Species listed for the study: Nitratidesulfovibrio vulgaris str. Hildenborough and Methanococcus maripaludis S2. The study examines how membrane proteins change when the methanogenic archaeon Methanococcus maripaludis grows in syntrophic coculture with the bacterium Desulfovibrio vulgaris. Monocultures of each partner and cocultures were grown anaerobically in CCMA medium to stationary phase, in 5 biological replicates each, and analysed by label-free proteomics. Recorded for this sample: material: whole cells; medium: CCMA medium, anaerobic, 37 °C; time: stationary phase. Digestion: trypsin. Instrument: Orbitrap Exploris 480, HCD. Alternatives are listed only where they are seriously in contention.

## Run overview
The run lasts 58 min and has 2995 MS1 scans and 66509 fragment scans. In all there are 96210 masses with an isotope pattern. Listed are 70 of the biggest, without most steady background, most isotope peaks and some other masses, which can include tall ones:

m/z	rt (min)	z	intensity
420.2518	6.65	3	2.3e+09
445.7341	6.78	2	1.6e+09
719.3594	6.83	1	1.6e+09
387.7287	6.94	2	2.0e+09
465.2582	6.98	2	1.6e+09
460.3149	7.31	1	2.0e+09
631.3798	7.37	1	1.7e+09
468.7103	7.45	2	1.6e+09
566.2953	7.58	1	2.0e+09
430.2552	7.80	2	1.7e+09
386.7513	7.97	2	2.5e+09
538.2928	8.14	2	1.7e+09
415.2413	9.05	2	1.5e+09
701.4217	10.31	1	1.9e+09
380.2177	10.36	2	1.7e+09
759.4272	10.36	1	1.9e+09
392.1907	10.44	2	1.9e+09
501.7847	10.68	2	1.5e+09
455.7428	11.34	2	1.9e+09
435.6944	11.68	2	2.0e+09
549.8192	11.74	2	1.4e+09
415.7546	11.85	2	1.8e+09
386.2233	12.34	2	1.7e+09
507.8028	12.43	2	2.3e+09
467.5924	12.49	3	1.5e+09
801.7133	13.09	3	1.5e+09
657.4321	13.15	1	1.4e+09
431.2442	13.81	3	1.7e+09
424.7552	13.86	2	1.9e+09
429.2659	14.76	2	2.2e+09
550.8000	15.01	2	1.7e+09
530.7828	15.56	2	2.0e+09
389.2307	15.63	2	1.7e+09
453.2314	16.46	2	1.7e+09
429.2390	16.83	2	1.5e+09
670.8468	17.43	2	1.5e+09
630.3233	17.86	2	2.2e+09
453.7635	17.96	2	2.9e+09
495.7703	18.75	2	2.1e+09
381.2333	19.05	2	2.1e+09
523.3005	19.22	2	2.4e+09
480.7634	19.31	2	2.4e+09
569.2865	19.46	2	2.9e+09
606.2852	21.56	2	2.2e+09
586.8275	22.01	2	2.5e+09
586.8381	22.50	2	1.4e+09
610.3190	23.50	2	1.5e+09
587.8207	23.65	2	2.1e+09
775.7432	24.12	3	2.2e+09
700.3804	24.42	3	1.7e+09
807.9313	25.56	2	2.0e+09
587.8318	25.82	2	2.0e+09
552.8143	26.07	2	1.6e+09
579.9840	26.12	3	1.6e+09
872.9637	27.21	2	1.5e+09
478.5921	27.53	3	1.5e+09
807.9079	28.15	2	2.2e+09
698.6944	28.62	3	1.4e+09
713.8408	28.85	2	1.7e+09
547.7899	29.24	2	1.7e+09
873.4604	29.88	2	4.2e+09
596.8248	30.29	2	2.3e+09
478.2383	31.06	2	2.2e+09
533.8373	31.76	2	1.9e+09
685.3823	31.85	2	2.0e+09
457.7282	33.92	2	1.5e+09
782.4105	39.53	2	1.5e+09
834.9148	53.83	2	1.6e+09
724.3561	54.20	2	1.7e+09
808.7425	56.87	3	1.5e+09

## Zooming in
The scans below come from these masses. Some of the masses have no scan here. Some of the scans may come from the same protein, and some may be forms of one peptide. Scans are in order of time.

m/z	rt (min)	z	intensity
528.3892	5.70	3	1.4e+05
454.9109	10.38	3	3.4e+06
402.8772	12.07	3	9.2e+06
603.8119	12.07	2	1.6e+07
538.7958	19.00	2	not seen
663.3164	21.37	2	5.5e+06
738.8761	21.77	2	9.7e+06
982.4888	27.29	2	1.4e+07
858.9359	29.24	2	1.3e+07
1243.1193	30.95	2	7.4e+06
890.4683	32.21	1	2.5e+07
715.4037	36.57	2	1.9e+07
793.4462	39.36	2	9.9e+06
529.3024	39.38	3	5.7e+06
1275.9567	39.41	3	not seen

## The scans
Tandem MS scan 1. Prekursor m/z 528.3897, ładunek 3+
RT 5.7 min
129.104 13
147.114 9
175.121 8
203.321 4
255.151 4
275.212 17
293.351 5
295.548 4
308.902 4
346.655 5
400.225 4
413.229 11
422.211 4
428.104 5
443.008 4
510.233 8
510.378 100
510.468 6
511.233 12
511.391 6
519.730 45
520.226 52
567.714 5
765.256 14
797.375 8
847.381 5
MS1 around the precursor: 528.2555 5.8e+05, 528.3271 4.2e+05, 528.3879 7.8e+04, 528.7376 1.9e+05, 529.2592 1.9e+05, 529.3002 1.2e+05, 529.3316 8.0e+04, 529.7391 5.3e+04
Interpretation: not identified

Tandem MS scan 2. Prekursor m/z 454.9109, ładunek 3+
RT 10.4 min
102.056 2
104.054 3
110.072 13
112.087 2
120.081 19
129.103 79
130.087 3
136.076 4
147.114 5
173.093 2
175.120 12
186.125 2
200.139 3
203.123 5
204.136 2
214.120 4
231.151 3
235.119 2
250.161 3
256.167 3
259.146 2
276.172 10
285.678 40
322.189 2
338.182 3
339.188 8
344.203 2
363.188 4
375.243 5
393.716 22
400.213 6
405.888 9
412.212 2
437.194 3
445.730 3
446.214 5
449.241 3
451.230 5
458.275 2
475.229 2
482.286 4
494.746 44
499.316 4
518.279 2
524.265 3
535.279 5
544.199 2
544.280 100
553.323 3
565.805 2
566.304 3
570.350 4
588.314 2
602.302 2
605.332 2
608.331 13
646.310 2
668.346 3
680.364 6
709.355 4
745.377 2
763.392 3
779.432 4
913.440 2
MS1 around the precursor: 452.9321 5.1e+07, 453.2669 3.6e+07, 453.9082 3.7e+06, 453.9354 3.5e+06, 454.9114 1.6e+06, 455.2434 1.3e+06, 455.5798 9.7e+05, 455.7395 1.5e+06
Interpretation: FKVSDTDAPARR (confidence 99%)
Peak identities:
102.056 2 <n/a>
104.054 3 <n/a>
110.072 13 <n/a>
112.087 2 <immonium R-NH3>
120.081 19 <immonium F>
129.103 79 <n/a>
130.087 3 <n/a>
136.076 4 <n/a>
147.114 5 <n/a>
173.093 2 <n/a>
175.120 12 <y1>
186.125 2 <n/a>
200.139 3 <n/a>
203.123 5 <n/a>
204.136 2 <n/a>
214.120 4 <n/a>
231.151 3 <n/a>
235.119 2 <n/a>
250.161 3 <y4++>
256.167 3 <n/a>
259.146 2 <b2-NH3>
276.172 10 <b2>
285.678 40 <y5++>
322.189 2 <n/a>
338.182 3 <n/a>
339.188 8 <n/a>
344.203 2 <n/a>
363.188 4 <y10+++>
375.243 5 <b3>
393.716 22 <y7++>
400.213 6 <n/a>
405.888 9 <y11+++>
412.212 2 <n/a>
437.194 3 <n/a>
445.730 3 <n/a>
446.214 5 <n/a>
449.241 3 <n/a>
451.230 5 <y8++>
458.275 2 <n/a>
475.229 2 <n/a>
482.286 4 <y4-NH3>
494.746 44 <y9++>
499.316 4 <y4>
518.279 2 <n/a>
524.265 3 <n/a>
535.279 5 <y10-H2O++>
544.199 2 <n/a>
544.280 100 <y10++>
553.323 3 <y5-NH3>
565.805 2 <n/a>
566.304 3 <n/a>
570.350 4 <y5>
588.314 2 <n/a>
602.302 2 <n/a>
605.332 2 <n/a>
608.331 13 <y11++>
646.310 2 <n/a>
668.346 3 <y6-NH3>
680.364 6 <n/a>
709.355 4 <n/a>
745.377 2 <n/a>
763.392 3 <n/a>
779.432 4 <n/a>
913.440 2 <n/a>

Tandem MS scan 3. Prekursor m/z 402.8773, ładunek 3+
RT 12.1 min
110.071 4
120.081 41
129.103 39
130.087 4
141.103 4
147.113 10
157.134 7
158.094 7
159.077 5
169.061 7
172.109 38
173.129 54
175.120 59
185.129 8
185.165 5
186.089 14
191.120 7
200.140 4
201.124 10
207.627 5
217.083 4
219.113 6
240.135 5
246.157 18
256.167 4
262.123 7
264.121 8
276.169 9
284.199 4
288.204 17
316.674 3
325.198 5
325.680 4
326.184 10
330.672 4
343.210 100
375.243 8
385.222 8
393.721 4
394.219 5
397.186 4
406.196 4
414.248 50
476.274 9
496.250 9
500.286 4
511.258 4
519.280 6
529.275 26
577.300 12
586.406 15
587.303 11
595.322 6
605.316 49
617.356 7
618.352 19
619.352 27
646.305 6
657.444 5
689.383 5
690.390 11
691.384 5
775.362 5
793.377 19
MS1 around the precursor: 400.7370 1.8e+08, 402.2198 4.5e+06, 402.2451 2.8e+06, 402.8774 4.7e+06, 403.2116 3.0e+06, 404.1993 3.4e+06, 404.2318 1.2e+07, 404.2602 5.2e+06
Relative to scan 2, this peptide measures about 156.10 Da lighter. Shared peaks include scan 2's b2, b3 and y1. Moved by the same mass, divided by the ion's charge: scan 2's y4 to 343.21 (y3 here), y4++ to 172.11 (y3++ here), y5 to 414.25 (y4 here), y5++ to 207.63 (y4++ here).
Interpretation: FKVSDTDAPAR (confidence 99%)
Peak identities:
110.071 4 <n/a>
120.081 41 <immonium F>
129.103 39 <n/a>
130.087 4 <n/a>
141.103 4 <n/a>
147.113 10 <n/a>
157.134 7 <n/a>
158.094 7 <y1-NH3>
159.077 5 <n/a>
169.061 7 <n/a>
172.109 38 <y3++>
173.129 54 <n/a>
175.120 59 <y1>
185.129 8 <n/a>
185.165 5 <n/a>
186.089 14 <n/a>
191.120 7 <n/a>
200.140 4 <n/a>
201.124 10 <n/a>
207.627 5 <y4++>
217.083 4 <int DT>
219.113 6 <n/a>
240.135 5 <int APA>
246.157 18 <y2>
256.167 4 <n/a>
262.123 7 <n/a>
264.121 8 <n/a>
276.169 9 <b2>
284.199 4 <n/a>
288.204 17 <n/a>
316.674 3 <n/a>
325.198 5 <y3-H2O>
325.680 4 <n/a>
326.184 10 <y3-NH3>
330.672 4 <b6-H2O++>
343.210 100 <y3>
375.243 8 <b3>
385.222 8 <n/a>
393.721 4 <n/a>
394.219 5 <n/a>
397.186 4 <n/a>
406.196 4 <n/a>
414.248 50 <y4>
476.274 9 <n/a>
496.250 9 <n/a>
500.286 4 <n/a>
511.258 4 <n/a>
519.280 6 <n/a>
529.275 26 <y5>
577.300 12 <b5>
586.406 15 <n/a>
587.303 11 <n/a>
595.322 6 <n/a>
605.316 49 <n/a>
617.356 7 <n/a>
618.352 19 <n/a>
619.352 27 <n/a>
646.305 6 <n/a>
657.444 5 <n/a>
689.383 5 <n/a>
690.390 11 <n/a>
691.384 5 <n/a>
775.362 5 <b7-H2O>
793.377 19 <b7>

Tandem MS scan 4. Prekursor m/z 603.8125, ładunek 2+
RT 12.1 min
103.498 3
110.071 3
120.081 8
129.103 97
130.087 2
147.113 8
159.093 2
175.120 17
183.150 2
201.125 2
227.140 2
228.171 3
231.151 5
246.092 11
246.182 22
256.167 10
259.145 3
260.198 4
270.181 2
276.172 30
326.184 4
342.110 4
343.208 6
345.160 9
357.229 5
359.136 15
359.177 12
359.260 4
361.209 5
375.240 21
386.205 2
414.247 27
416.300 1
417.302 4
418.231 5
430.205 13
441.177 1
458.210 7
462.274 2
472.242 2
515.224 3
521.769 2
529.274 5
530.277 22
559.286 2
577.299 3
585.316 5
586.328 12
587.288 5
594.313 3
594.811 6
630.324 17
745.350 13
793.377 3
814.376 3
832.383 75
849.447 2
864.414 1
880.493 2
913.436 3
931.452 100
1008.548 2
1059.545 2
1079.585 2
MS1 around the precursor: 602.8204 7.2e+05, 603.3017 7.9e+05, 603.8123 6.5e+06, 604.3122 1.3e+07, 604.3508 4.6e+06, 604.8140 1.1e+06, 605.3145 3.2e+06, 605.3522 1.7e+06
Same neutral mass as scan 3, in a different charge state and at about the same time. Recurring here: that scan's b2, b3, b5, b7, y1, y3, y4 and y5.
Interpretation: FKVSDTDAPAR (confidence 99%)
Peak identities:
103.498 3 <n/a>
110.071 3 <n/a>
120.081 8 <immonium F>
129.103 97 <n/a>
130.087 2 <n/a>
147.113 8 <n/a>
159.093 2 <n/a>
175.120 17 <y1>
183.150 2 <n/a>
201.125 2 <n/a>
227.140 2 <n/a>
228.171 3 <int KV>
231.151 5 <n/a>
246.092 11 <n/a>
246.182 22 <n/a>
256.167 10 <n/a>
259.145 3 <b2-NH3>
260.198 4 <n/a>
270.181 2 <n/a>
276.172 30 <b2>
326.184 4 <y3-NH3>
342.110 4 <n/a>
343.208 6 <y3>
345.160 9 <n/a>
357.229 5 <b3-H2O>
359.136 15 <n/a>
359.177 12 <n/a>
359.260 4 <n/a>
361.209 5 <n/a>
375.240 21 <b3>
386.205 2 <n/a>
414.247 27 <y4>
416.300 1 <n/a>
417.302 4 <n/a>
418.231 5 <n/a>
430.205 13 <n/a>
441.177 1 <n/a>
458.210 7 <n/a>
462.274 2 <b4>
472.242 2 <n/a>
515.224 3 <n/a>
521.769 2 <y10-NH3++>
529.274 5 <y5>
530.277 22 <y10++>
559.286 2 <b5-H2O>
577.299 3 <b5>
585.316 5 <n/a>
586.328 12 <n/a>
587.288 5 <n/a>
594.313 3 <n/a>
594.811 6 <precursor-H2O++>
630.324 17 <y6>
745.350 13 <y7>
793.377 3 <b7>
814.376 3 <y8-H2O>
832.383 75 <y8>
849.447 2 <n/a>
864.414 1 <b8>
880.493 2 <n/a>
913.436 3 <y9-H2O>
931.452 100 <y9>
1008.548 2 <n/a>
1059.545 2 <y10>
1079.585 2 <n/a>

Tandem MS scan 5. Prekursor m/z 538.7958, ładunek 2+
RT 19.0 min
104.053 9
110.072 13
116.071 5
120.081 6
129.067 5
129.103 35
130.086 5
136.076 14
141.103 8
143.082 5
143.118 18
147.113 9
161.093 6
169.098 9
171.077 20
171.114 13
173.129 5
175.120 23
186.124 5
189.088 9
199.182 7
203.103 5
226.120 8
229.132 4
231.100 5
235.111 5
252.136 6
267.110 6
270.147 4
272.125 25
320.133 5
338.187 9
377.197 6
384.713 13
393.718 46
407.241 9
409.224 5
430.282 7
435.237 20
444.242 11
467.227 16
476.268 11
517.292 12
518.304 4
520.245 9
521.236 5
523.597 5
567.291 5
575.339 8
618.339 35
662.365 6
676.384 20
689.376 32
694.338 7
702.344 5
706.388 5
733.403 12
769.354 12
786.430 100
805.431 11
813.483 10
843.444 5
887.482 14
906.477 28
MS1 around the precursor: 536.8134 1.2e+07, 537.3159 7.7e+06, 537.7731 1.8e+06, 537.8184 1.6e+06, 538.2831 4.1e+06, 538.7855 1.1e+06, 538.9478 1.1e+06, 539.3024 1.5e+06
Interpretation: AVTETVVAMR (confidence 99%)
Peak identities:
104.053 9 <immonium M>
110.072 13 <n/a>
116.071 5 <n/a>
120.081 6 <n/a>
129.067 5 <n/a>
129.103 35 <n/a>
130.086 5 <n/a>
136.076 14 <n/a>
141.103 8 <n/a>
143.082 5 <n/a>
143.118 18 <a2>
147.113 9 <n/a>
161.093 6 <n/a>
169.098 9 <n/a>
171.077 20 <n/a>
171.114 13 <b2>
173.129 5 <n/a>
175.120 23 <y1>
186.124 5 <n/a>
189.088 9 <n/a>
199.182 7 <n/a>
203.103 5 <n/a>
226.120 8 <n/a>
229.132 4 <n/a>
231.100 5 <n/a>
235.111 5 <n/a>
252.136 6 <n/a>
267.110 6 <n/a>
270.147 4 <n/a>
272.125 25 <n/a>
320.133 5 <n/a>
338.187 9 <n/a>
377.197 6 <y3>
384.713 13 <n/a>
393.718 46 <n/a>
407.241 9 <n/a>
409.224 5 <n/a>
430.282 7 <n/a>
435.237 20 <n/a>
444.242 11 <n/a>
467.227 16 <n/a>
476.268 11 <y4>
517.292 12 <n/a>
518.304 4 <n/a>
520.245 9 <n/a>
521.236 5 <n/a>
523.597 5 <n/a>
567.291 5 <n/a>
575.339 8 <y5>
618.339 35 <n/a>
662.365 6 <n/a>
676.384 20 <y6>
689.376 32 <n/a>
694.338 7 <n/a>
702.344 5 <n/a>
706.388 5 <n/a>
733.403 12 <n/a>
769.354 12 <n/a>
786.430 100 <n/a>
805.431 11 <y7>
813.483 10 <n/a>
843.444 5 <n/a>
887.482 14 <n/a>
906.477 28 <y8>

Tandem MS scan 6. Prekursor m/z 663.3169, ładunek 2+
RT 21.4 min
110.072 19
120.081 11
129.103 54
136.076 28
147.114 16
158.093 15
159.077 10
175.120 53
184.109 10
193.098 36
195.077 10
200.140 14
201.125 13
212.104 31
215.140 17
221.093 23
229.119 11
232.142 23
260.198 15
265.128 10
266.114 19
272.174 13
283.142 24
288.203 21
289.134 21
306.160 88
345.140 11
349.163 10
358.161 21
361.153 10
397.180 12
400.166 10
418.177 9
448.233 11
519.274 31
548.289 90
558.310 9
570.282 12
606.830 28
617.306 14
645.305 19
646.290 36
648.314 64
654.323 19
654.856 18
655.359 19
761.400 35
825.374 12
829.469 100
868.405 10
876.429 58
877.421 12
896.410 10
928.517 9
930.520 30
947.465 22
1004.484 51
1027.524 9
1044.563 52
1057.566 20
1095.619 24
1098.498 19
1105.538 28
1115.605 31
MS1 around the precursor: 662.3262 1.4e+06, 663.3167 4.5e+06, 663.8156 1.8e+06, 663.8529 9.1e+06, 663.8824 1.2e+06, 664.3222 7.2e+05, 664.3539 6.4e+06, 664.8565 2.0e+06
Interpretation: unassigned

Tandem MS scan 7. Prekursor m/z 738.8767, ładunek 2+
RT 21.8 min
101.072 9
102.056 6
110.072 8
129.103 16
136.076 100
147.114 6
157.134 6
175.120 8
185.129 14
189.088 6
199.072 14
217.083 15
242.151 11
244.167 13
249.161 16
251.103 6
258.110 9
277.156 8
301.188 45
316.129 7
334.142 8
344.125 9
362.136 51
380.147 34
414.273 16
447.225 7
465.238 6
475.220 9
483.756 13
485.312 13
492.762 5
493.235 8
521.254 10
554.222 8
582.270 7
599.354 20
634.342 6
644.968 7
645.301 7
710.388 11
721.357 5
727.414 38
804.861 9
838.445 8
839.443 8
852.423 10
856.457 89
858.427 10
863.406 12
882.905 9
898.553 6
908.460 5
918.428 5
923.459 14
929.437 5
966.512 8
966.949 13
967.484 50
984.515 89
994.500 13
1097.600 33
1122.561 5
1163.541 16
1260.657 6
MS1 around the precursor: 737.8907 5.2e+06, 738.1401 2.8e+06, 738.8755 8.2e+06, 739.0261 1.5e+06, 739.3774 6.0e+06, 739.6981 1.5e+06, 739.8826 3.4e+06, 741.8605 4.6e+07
Interpretation: ESYLQEQNALGPK (confidence 99%)
Peak identities:
101.072 9 <immonium Q>
102.056 6 <a1>
110.072 8 <n/a>
129.103 16 <y1-H2O>
136.076 100 <immonium Y>
147.114 6 <y1>
157.134 6 <int AL-CO>
175.120 8 <n/a>
185.129 14 <int AL>
189.088 6 <a2>
199.072 14 <b2-H2O>
217.083 15 <b2>
242.151 11 <int LQ>
244.167 13 <y2>
249.161 16 <int YL-CO>
251.103 6 <int SY>
258.110 9 <int QE>
277.156 8 <int YL>
301.188 45 <y3>
316.129 7 <n/a>
334.142 8 <n/a>
344.125 9 <n/a>
362.136 51 <b3-H2O>
380.147 34 <b3>
414.273 16 <y4>
447.225 7 <n/a>
465.238 6 <a4>
475.220 9 <b4-H2O>
483.756 13 <y9-H2O++>
485.312 13 <y5>
492.762 5 <y9++>
493.235 8 <b4>
521.254 10 <n/a>
554.222 8 <n/a>
582.270 7 <n/a>
599.354 20 <y6>
634.342 6 <n/a>
644.968 7 <n/a>
645.301 7 <n/a>
710.388 11 <y7-NH3>
721.357 5 <n/a>
727.414 38 <y7>
804.861 9 <n/a>
838.445 8 <y8-H2O>
839.443 8 <y8-H2O 13C>
852.423 10 <n/a>
856.457 89 <y8>
858.427 10 <n/a>
863.406 12 <n/a>
882.905 9 <n/a>
898.553 6 <n/a>
908.460 5 <n/a>
918.428 5 <n/a>
923.459 14 <n/a>
929.437 5 <n/a>
966.512 8 <y9-H2O>
966.949 13 <n/a>
967.484 50 <y9-NH3>
984.515 89 <y9>
994.500 13 <n/a>
1097.600 33 <y10>
1122.561 5 <n/a>
1163.541 16 <n/a>
1260.657 6 <y11>

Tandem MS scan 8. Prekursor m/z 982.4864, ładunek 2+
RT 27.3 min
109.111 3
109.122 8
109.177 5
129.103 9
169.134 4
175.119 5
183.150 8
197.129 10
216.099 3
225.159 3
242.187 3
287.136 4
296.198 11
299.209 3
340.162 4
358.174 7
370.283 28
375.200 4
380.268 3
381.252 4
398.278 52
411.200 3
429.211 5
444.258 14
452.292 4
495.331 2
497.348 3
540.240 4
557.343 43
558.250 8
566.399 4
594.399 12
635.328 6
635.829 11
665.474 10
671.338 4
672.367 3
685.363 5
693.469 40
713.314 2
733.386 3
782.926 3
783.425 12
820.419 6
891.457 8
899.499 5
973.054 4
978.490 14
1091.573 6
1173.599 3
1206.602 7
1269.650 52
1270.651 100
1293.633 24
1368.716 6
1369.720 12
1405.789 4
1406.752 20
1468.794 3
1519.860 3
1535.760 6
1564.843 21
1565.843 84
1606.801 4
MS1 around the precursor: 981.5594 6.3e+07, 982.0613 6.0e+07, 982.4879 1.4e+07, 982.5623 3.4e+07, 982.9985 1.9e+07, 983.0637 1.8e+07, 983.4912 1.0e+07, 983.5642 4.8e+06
Interpretation: SGAAAAEISDLSASSTAVAER (confidence 99%)
Peak identities:
109.111 3 <n/a>
109.122 8 <n/a>
109.177 5 <n/a>
129.103 9 <n/a>
169.134 4 <n/a>
175.119 5 <y1>
183.150 8 <n/a>
197.129 10 <n/a>
216.099 3 <b3>
225.159 3 <n/a>
242.187 3 <n/a>
287.136 4 <b4>
296.198 11 <n/a>
299.209 3 <n/a>
340.162 4 <b5-H2O>
358.174 7 <b5>
370.283 28 <n/a>
375.200 4 <y3>
380.268 3 <n/a>
381.252 4 <n/a>
398.278 52 <n/a>
411.200 3 <b6-H2O>
429.211 5 <b6>
444.258 14 <n/a>
452.292 4 <n/a>
495.331 2 <n/a>
497.348 3 <n/a>
540.240 4 <b7-H2O>
557.343 43 <n/a>
558.250 8 <b7>
566.399 4 <n/a>
594.399 12 <n/a>
635.328 6 <n/a>
635.829 11 <n/a>
665.474 10 <n/a>
671.338 4 <b8>
672.367 3 <n/a>
685.363 5 <n/a>
693.469 40 <n/a>
713.314 2 <n/a>
733.386 3 <y7>
782.926 3 <n/a>
783.425 12 <n/a>
820.419 6 <y8>
891.457 8 <y9>
899.499 5 <n/a>
973.054 4 <n/a>
978.490 14 <y10>
1091.573 6 <y11>
1173.599 3 <n/a>
1206.602 7 <y12>
1269.650 52 <n/a>
1270.651 100 <n/a>
1293.633 24 <y13>
1368.716 6 <n/a>
1369.720 12 <n/a>
1405.789 4 <n/a>
1406.752 20 <n/a>
1468.794 3 <n/a>
1519.860 3 <n/a>
1535.760 6 <y15>
1564.843 21 <n/a>
1565.843 84 <n/a>
1606.801 4 <y16>
Probable second peptide in the scan: KLGVPVVPGSEGAVDIPTAR [z=2] - b2 242.19, b3 299.21, b4 398.28, y4 444.26, b5 495.33, y5 557.34, b6 594.40, y6 672.37, b7 693.47, y9 899.50, y13 1269.65, y14 1368.72, y16 1564.84

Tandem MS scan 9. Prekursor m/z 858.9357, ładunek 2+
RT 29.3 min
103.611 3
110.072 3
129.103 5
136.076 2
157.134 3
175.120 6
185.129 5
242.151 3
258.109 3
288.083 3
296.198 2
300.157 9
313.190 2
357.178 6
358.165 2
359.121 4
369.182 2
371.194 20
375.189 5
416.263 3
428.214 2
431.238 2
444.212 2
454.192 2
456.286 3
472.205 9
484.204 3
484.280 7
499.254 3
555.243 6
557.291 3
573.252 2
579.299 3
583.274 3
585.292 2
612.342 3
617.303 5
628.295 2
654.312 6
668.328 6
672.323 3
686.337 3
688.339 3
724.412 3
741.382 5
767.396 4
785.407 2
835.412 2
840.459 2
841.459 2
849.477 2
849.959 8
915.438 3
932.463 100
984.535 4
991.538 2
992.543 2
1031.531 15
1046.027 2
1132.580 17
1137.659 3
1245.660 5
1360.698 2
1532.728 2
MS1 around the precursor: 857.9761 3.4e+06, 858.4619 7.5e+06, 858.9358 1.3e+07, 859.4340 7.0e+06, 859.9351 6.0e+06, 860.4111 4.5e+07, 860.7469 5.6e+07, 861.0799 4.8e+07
Interpretation: IADGDLTVPFAGEQQR (confidence 99%)
Peak identities:
103.611 3 <n/a>
110.072 3 <n/a>
129.103 5 <n/a>
136.076 2 <n/a>
157.134 3 <a2>
175.120 6 <y1>
185.129 5 <b2>
242.151 3 <n/a>
258.109 3 <int EQ>
288.083 3 <int DGD>
296.198 2 <n/a>
300.157 9 <b3>
313.190 2 <n/a>
357.178 6 <b4>
358.165 2 <n/a>
359.121 4 <int ADGD>
369.182 2 <n/a>
371.194 20 <n/a>
375.189 5 <n/a>
416.263 3 <n/a>
428.214 2 <n/a>
431.238 2 <y3>
444.212 2 <a5>
454.192 2 <b5-H2O>
456.286 3 <n/a>
472.205 9 <b5>
484.204 3 <n/a>
484.280 7 <n/a>
499.254 3 <n/a>
555.243 6 <n/a>
557.291 3 <n/a>
573.252 2 <n/a>
579.299 3 <n/a>
583.274 3 <n/a>
585.292 2 <b6>
612.342 3 <n/a>
617.303 5 <y5>
628.295 2 <n/a>
654.312 6 <n/a>
668.328 6 <b7-H2O>
672.323 3 <n/a>
686.337 3 <b7>
688.339 3 <y6>
724.412 3 <n/a>
741.382 5 <n/a>
767.396 4 <b8-H2O>
785.407 2 <b8>
835.412 2 <y7>
840.459 2 <n/a>
841.459 2 <n/a>
849.477 2 <n/a>
849.959 8 <n/a>
915.438 3 <y8-NH3>
932.463 100 <y8>
984.535 4 <n/a>
991.538 2 <n/a>
992.543 2 <n/a>
1031.531 15 <y9>
1046.027 2 <n/a>
1132.580 17 <y10>
1137.659 3 <n/a>
1245.660 5 <y11>
1360.698 2 <y12>
1532.728 2 <y14>

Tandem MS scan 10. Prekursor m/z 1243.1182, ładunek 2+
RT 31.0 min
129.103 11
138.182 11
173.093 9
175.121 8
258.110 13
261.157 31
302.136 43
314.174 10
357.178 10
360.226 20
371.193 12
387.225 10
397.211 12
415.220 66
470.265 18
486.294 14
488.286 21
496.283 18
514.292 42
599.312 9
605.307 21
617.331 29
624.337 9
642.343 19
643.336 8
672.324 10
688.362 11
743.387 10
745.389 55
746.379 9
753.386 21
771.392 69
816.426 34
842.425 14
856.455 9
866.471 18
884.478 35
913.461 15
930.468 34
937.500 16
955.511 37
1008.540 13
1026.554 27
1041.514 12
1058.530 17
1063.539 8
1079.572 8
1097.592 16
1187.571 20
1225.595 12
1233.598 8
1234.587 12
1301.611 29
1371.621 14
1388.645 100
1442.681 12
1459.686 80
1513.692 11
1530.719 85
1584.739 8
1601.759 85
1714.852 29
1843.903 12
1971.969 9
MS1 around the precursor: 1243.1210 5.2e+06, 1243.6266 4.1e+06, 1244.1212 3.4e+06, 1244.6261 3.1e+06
Interpretation: TAELVQEIAAASNEQNAGAEQVNK (confidence 99%)
Peak identities:
129.103 11 <y1-H2O>
138.182 11 <n/a>
173.093 9 <b2>
175.121 8 <n/a>
258.110 13 <int QE>
261.157 31 <y2>
302.136 43 <b3>
314.174 10 <int AEL>
357.178 10 <int VQE>
360.226 20 <y3>
371.193 12 <int QEI>
387.225 10 <a4>
397.211 12 <b4-H2O>
415.220 66 <b4>
470.265 18 <int ELVQ>
486.294 14 <a5>
488.286 21 <y4>
496.283 18 <b5-H2O>
514.292 42 <b5>
599.312 9 <y5-H2O>
605.307 21 <n/a>
617.331 29 <y5>
624.337 9 <b6-H2O>
642.343 19 <b6>
643.336 8 <n/a>
672.324 10 <n/a>
688.362 11 <y6>
743.387 10 <n/a>
745.389 55 <y7>
746.379 9 <n/a>
753.386 21 <b7-H2O>
771.392 69 <b7>
816.426 34 <y8>
842.425 14 <n/a>
856.455 9 <n/a>
866.471 18 <b8-H2O>
884.478 35 <b8>
913.461 15 <n/a>
930.468 34 <y9>
937.500 16 <b9-H2O>
955.511 37 <b9>
1008.540 13 <b10-H2O>
1026.554 27 <b10>
1041.514 12 <n/a>
1058.530 17 <y10>
1063.539 8 <n/a>
1079.572 8 <b11-H2O>
1097.592 16 <b11>
1187.571 20 <y11>
1225.595 12 <n/a>
1233.598 8 <n/a>
1234.587 12 <n/a>
1301.611 29 <y12>
1371.621 14 <y13-NH3>
1388.645 100 <y13>
1442.681 12 <n/a>
1459.686 80 <y14>
1513.692 11 <y15-NH3>
1530.719 85 <y15>
1584.739 8 <y16-NH3>
1601.759 85 <y16>
1714.852 29 <y17>
1843.903 12 <y18>
1971.969 9 <n/a>

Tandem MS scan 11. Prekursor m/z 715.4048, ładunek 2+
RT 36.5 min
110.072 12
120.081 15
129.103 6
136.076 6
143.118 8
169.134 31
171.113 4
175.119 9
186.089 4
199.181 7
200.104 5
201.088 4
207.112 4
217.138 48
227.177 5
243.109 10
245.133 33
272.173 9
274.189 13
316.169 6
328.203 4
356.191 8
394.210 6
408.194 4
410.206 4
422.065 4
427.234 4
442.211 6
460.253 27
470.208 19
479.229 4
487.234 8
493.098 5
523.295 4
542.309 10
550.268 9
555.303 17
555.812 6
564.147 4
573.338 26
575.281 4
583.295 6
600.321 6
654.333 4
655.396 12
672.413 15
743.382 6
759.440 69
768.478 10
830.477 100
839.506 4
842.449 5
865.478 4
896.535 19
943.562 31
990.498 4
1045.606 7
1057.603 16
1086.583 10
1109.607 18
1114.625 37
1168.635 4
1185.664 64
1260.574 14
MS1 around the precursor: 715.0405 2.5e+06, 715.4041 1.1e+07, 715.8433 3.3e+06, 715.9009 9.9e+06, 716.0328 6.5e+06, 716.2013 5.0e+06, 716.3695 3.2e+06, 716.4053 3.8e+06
Interpretation: LMAGNLASVIGEVR (confidence 90%)
Peak identities:
110.072 12 <n/a>
120.081 15 <n/a>
129.103 6 <n/a>
136.076 6 <n/a>
143.118 8 <int IG-CO>
169.134 31 <n/a>
171.113 4 <int IG>
175.119 9 <y1>
186.089 4 <n/a>
199.181 7 <n/a>
200.104 5 <n/a>
201.088 4 <n/a>
207.112 4 <n/a>
217.138 48 <a2>
227.177 5 <n/a>
243.109 10 <int AGN>
245.133 33 <b2>
272.173 9 <n/a>
274.189 13 <y2>
316.169 6 <b3>
328.203 4 <n/a>
356.191 8 <int AGNL>
394.210 6 <n/a>
408.194 4 <n/a>
410.206 4 <n/a>
422.065 4 <n/a>
427.234 4 <n/a>
442.211 6 <n/a>
460.253 27 <y4>
470.208 19 <b5-NH3>
479.229 4 <n/a>
487.234 8 <b5>
493.098 5 <n/a>
523.295 4 <n/a>
542.309 10 <n/a>
550.268 9 <n/a>
555.303 17 <n/a>
555.812 6 <n/a>
564.147 4 <n/a>
573.338 26 <y5>
575.281 4 <n/a>
583.295 6 <b6-NH3>
600.321 6 <b6>
654.333 4 <b7-NH3>
655.396 12 <n/a>
672.413 15 <y6>
743.382 6 <n/a>
759.440 69 <y7>
768.478 10 <n/a>
830.477 100 <y8>
839.506 4 <n/a>
842.449 5 <n/a>
865.478 4 <n/a>
896.535 19 <n/a>
943.562 31 <y9>
990.498 4 <n/a>
1045.606 7 <n/a>
1057.603 16 <y10>
1086.583 10 <n/a>
1109.607 18 <n/a>
1114.625 37 <y11>
1168.635 4 <y12-NH3>
1185.664 64 <y12>
1260.574 14 <n/a>

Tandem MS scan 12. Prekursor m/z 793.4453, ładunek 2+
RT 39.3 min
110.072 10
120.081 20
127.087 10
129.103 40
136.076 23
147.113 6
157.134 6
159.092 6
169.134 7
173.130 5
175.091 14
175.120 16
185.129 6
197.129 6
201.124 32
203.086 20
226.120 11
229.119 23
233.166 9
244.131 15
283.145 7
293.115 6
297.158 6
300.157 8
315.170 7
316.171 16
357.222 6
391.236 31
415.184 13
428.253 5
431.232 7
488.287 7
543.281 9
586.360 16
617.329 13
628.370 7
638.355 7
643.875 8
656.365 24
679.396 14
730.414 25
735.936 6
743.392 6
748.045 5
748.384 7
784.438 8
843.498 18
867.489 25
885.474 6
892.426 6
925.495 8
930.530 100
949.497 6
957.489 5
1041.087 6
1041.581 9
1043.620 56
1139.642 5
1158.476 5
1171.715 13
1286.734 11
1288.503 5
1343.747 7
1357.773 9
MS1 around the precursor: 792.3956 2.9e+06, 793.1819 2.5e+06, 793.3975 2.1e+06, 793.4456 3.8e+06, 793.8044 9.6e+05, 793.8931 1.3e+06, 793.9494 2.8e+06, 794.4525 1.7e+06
Interpretation: DIADKISIIEEIAR (confidence 99%)
Peak identities:
110.072 10 <n/a>
120.081 20 <n/a>
127.087 10 <n/a>
129.103 40 <n/a>
136.076 23 <n/a>
147.113 6 <n/a>
157.134 6 <int IA-CO>
159.092 6 <n/a>
169.134 7 <n/a>
173.130 5 <n/a>
175.091 14 <n/a>
175.120 16 <y1>
185.129 6 <int IA>
197.129 6 <n/a>
201.124 32 <a2>
203.086 20 <n/a>
226.120 11 <n/a>
229.119 23 <b2>
233.166 9 <n/a>
244.131 15 <int DK>
283.145 7 <n/a>
293.115 6 <n/a>
297.158 6 <n/a>
300.157 8 <b3>
315.170 7 <int ADK>
316.171 16 <n/a>
357.222 6 <n/a>
391.236 31 <n/a>
415.184 13 <b4>
428.253 5 <int IADK>
431.232 7 <n/a>
488.287 7 <y4>
543.281 9 <b5>
586.360 16 <y10++>
617.329 13 <y5>
628.370 7 <a6>
638.355 7 <b6-H2O>
643.875 8 <y11++>
656.365 24 <b6>
679.396 14 <y12++>
730.414 25 <y6>
735.936 6 <y13++>
743.392 6 <b7>
748.045 5 <n/a>
748.384 7 <n/a>
784.438 8 <precursor-H2O++>
843.498 18 <y7>
867.489 25 <n/a>
885.474 6 <n/a>
892.426 6 <n/a>
925.495 8 <n/a>
930.530 100 <y8>
949.497 6 <n/a>
957.489 5 <n/a>
1041.087 6 <n/a>
1041.581 9 <n/a>
1043.620 56 <y9>
1139.642 5 <n/a>
1158.476 5 <n/a>
1171.715 13 <y10>
1286.734 11 <y11>
1288.503 5 <n/a>
1343.747 7 <n/a>
1357.773 9 <y12>

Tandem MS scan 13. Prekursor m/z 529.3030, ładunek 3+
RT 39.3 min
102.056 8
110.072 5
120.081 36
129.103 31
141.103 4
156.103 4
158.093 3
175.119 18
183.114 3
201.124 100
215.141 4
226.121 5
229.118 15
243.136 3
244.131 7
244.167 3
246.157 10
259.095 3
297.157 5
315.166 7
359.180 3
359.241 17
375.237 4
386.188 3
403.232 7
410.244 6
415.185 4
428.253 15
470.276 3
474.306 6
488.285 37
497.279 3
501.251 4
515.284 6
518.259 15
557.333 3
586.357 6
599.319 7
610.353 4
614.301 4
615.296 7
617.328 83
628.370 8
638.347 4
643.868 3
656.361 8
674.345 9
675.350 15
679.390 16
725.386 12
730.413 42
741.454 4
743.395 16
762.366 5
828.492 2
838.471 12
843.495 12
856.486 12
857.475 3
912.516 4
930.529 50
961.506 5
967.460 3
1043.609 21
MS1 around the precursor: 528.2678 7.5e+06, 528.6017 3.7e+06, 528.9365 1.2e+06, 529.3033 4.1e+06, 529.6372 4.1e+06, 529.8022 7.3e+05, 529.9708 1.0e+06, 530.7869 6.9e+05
The same neutral mass as scan 12, at another charge and at about the same time. Shared peaks include scan 12's y5, y6, y7, y8, y9, y10++, y11++ and y12++.
Interpretation: DIADKISIIEEIAR (confidence 99%)
Peak identities:
102.056 8 <immonium E>
110.072 5 <n/a>
120.081 36 <n/a>
129.103 31 <n/a>
141.103 4 <n/a>
156.103 4 <n/a>
158.093 3 <y1-NH3>
175.119 18 <y1>
183.114 3 <n/a>
201.124 100 <a2>
215.141 4 <int IE-CO>
226.121 5 <n/a>
229.118 15 <b2>
243.136 3 <int IE>
244.131 7 <int DK>
244.167 3 <n/a>
246.157 10 <y2>
259.095 3 <int EE>
297.157 5 <n/a>
315.166 7 <int ADK>
359.180 3 <n/a>
359.241 17 <y3>
375.237 4 <n/a>
386.188 3 <n/a>
403.232 7 <n/a>
410.244 6 <n/a>
415.185 4 <b4>
428.253 15 <int IADK>
470.276 3 <y4-H2O>
474.306 6 <n/a>
488.285 37 <y4>
497.279 3 <n/a>
501.251 4 <n/a>
515.284 6 <n/a>
518.259 15 <n/a>
557.333 3 <n/a>
586.357 6 <y10++>
599.319 7 <y5-H2O>
610.353 4 <n/a>
614.301 4 <n/a>
615.296 7 <n/a>
617.328 83 <y5>
628.370 8 <a6>
638.347 4 <b6-H2O>
643.868 3 <y11++>
656.361 8 <b6>
674.345 9 <n/a>
675.350 15 <n/a>
679.390 16 <y12++>
725.386 12 <b7-H2O>
730.413 42 <y6>
741.454 4 <n/a>
743.395 16 <b7>
762.366 5 <n/a>
828.492 2 <n/a>
838.471 12 <b8-H2O>
843.495 12 <y7>
856.486 12 <b8>
857.475 3 <n/a>
912.516 4 <y8-H2O>
930.529 50 <y8>
961.506 5 <n/a>
967.460 3 <n/a>
1043.609 21 <y9>

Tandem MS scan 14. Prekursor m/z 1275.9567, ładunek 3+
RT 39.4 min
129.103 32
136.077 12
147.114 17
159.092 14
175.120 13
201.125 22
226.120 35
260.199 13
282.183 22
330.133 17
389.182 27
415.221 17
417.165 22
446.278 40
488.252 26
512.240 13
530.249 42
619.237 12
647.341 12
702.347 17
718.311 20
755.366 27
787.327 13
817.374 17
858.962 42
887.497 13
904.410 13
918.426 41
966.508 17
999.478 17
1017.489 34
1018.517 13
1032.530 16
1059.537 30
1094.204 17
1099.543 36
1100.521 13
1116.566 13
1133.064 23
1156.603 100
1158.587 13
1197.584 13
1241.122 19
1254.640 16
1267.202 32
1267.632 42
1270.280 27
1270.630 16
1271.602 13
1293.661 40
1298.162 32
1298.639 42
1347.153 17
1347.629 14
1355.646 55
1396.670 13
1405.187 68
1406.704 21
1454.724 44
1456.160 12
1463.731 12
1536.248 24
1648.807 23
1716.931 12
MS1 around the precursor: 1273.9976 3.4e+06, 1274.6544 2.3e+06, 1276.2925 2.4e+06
Interpretation: unknown

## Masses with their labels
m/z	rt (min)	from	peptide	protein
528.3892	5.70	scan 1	unlabelled	-
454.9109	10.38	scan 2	FKVSDTDAPARR	Methyl-accepting chemotaxis protein (Q72EI7)
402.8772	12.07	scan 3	FKVSDTDAPAR	Methyl-accepting chemotaxis protein (Q72EI7)
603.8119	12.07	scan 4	FKVSDTDAPAR	Methyl-accepting chemotaxis protein (Q72EI7)
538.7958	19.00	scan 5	AVTETVVAMR	Methyl-accepting chemotaxis protein (Q72EI7)
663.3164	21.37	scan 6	unlabelled	-
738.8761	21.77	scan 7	ESYLQEQNALGPK	Methyl-accepting chemotaxis protein (Q72EI7)
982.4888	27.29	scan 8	SGAAAAEISDLSASSTAVAER	Methyl-accepting chemotaxis protein (Q72EI7)
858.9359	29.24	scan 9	IADGDLTVPFAGEQQR	Methyl-accepting chemotaxis protein (Q72EI7)
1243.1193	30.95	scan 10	TAELVQEIAAASNEQNAGAEQVNK	Methyl-accepting chemotaxis protein (Q72EI7)
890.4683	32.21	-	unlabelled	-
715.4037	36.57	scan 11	LMAGNLASVIGEVR	Methyl-accepting chemotaxis protein (Q72EI7)
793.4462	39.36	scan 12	DIADKISIIEEIAR	Methyl-accepting chemotaxis protein (Q72EI7)
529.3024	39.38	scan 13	DIADKISIIEEIAR	Methyl-accepting chemotaxis protein (Q72EI7)
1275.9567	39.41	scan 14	unlabelled	-

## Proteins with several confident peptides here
- Scans 2, 3, 4, 5, 7, 8, 9, 10, 11, 12 and 13: 9 peptides of Methyl-accepting chemotaxis protein (DVU_0591, Q72EI7, Nitratidesulfovibrio vulgaris). These scans cover residues 269-281, 333-348, 356-369, 441-464, 501-521, 536-559 and 599-610 of its 652 residues.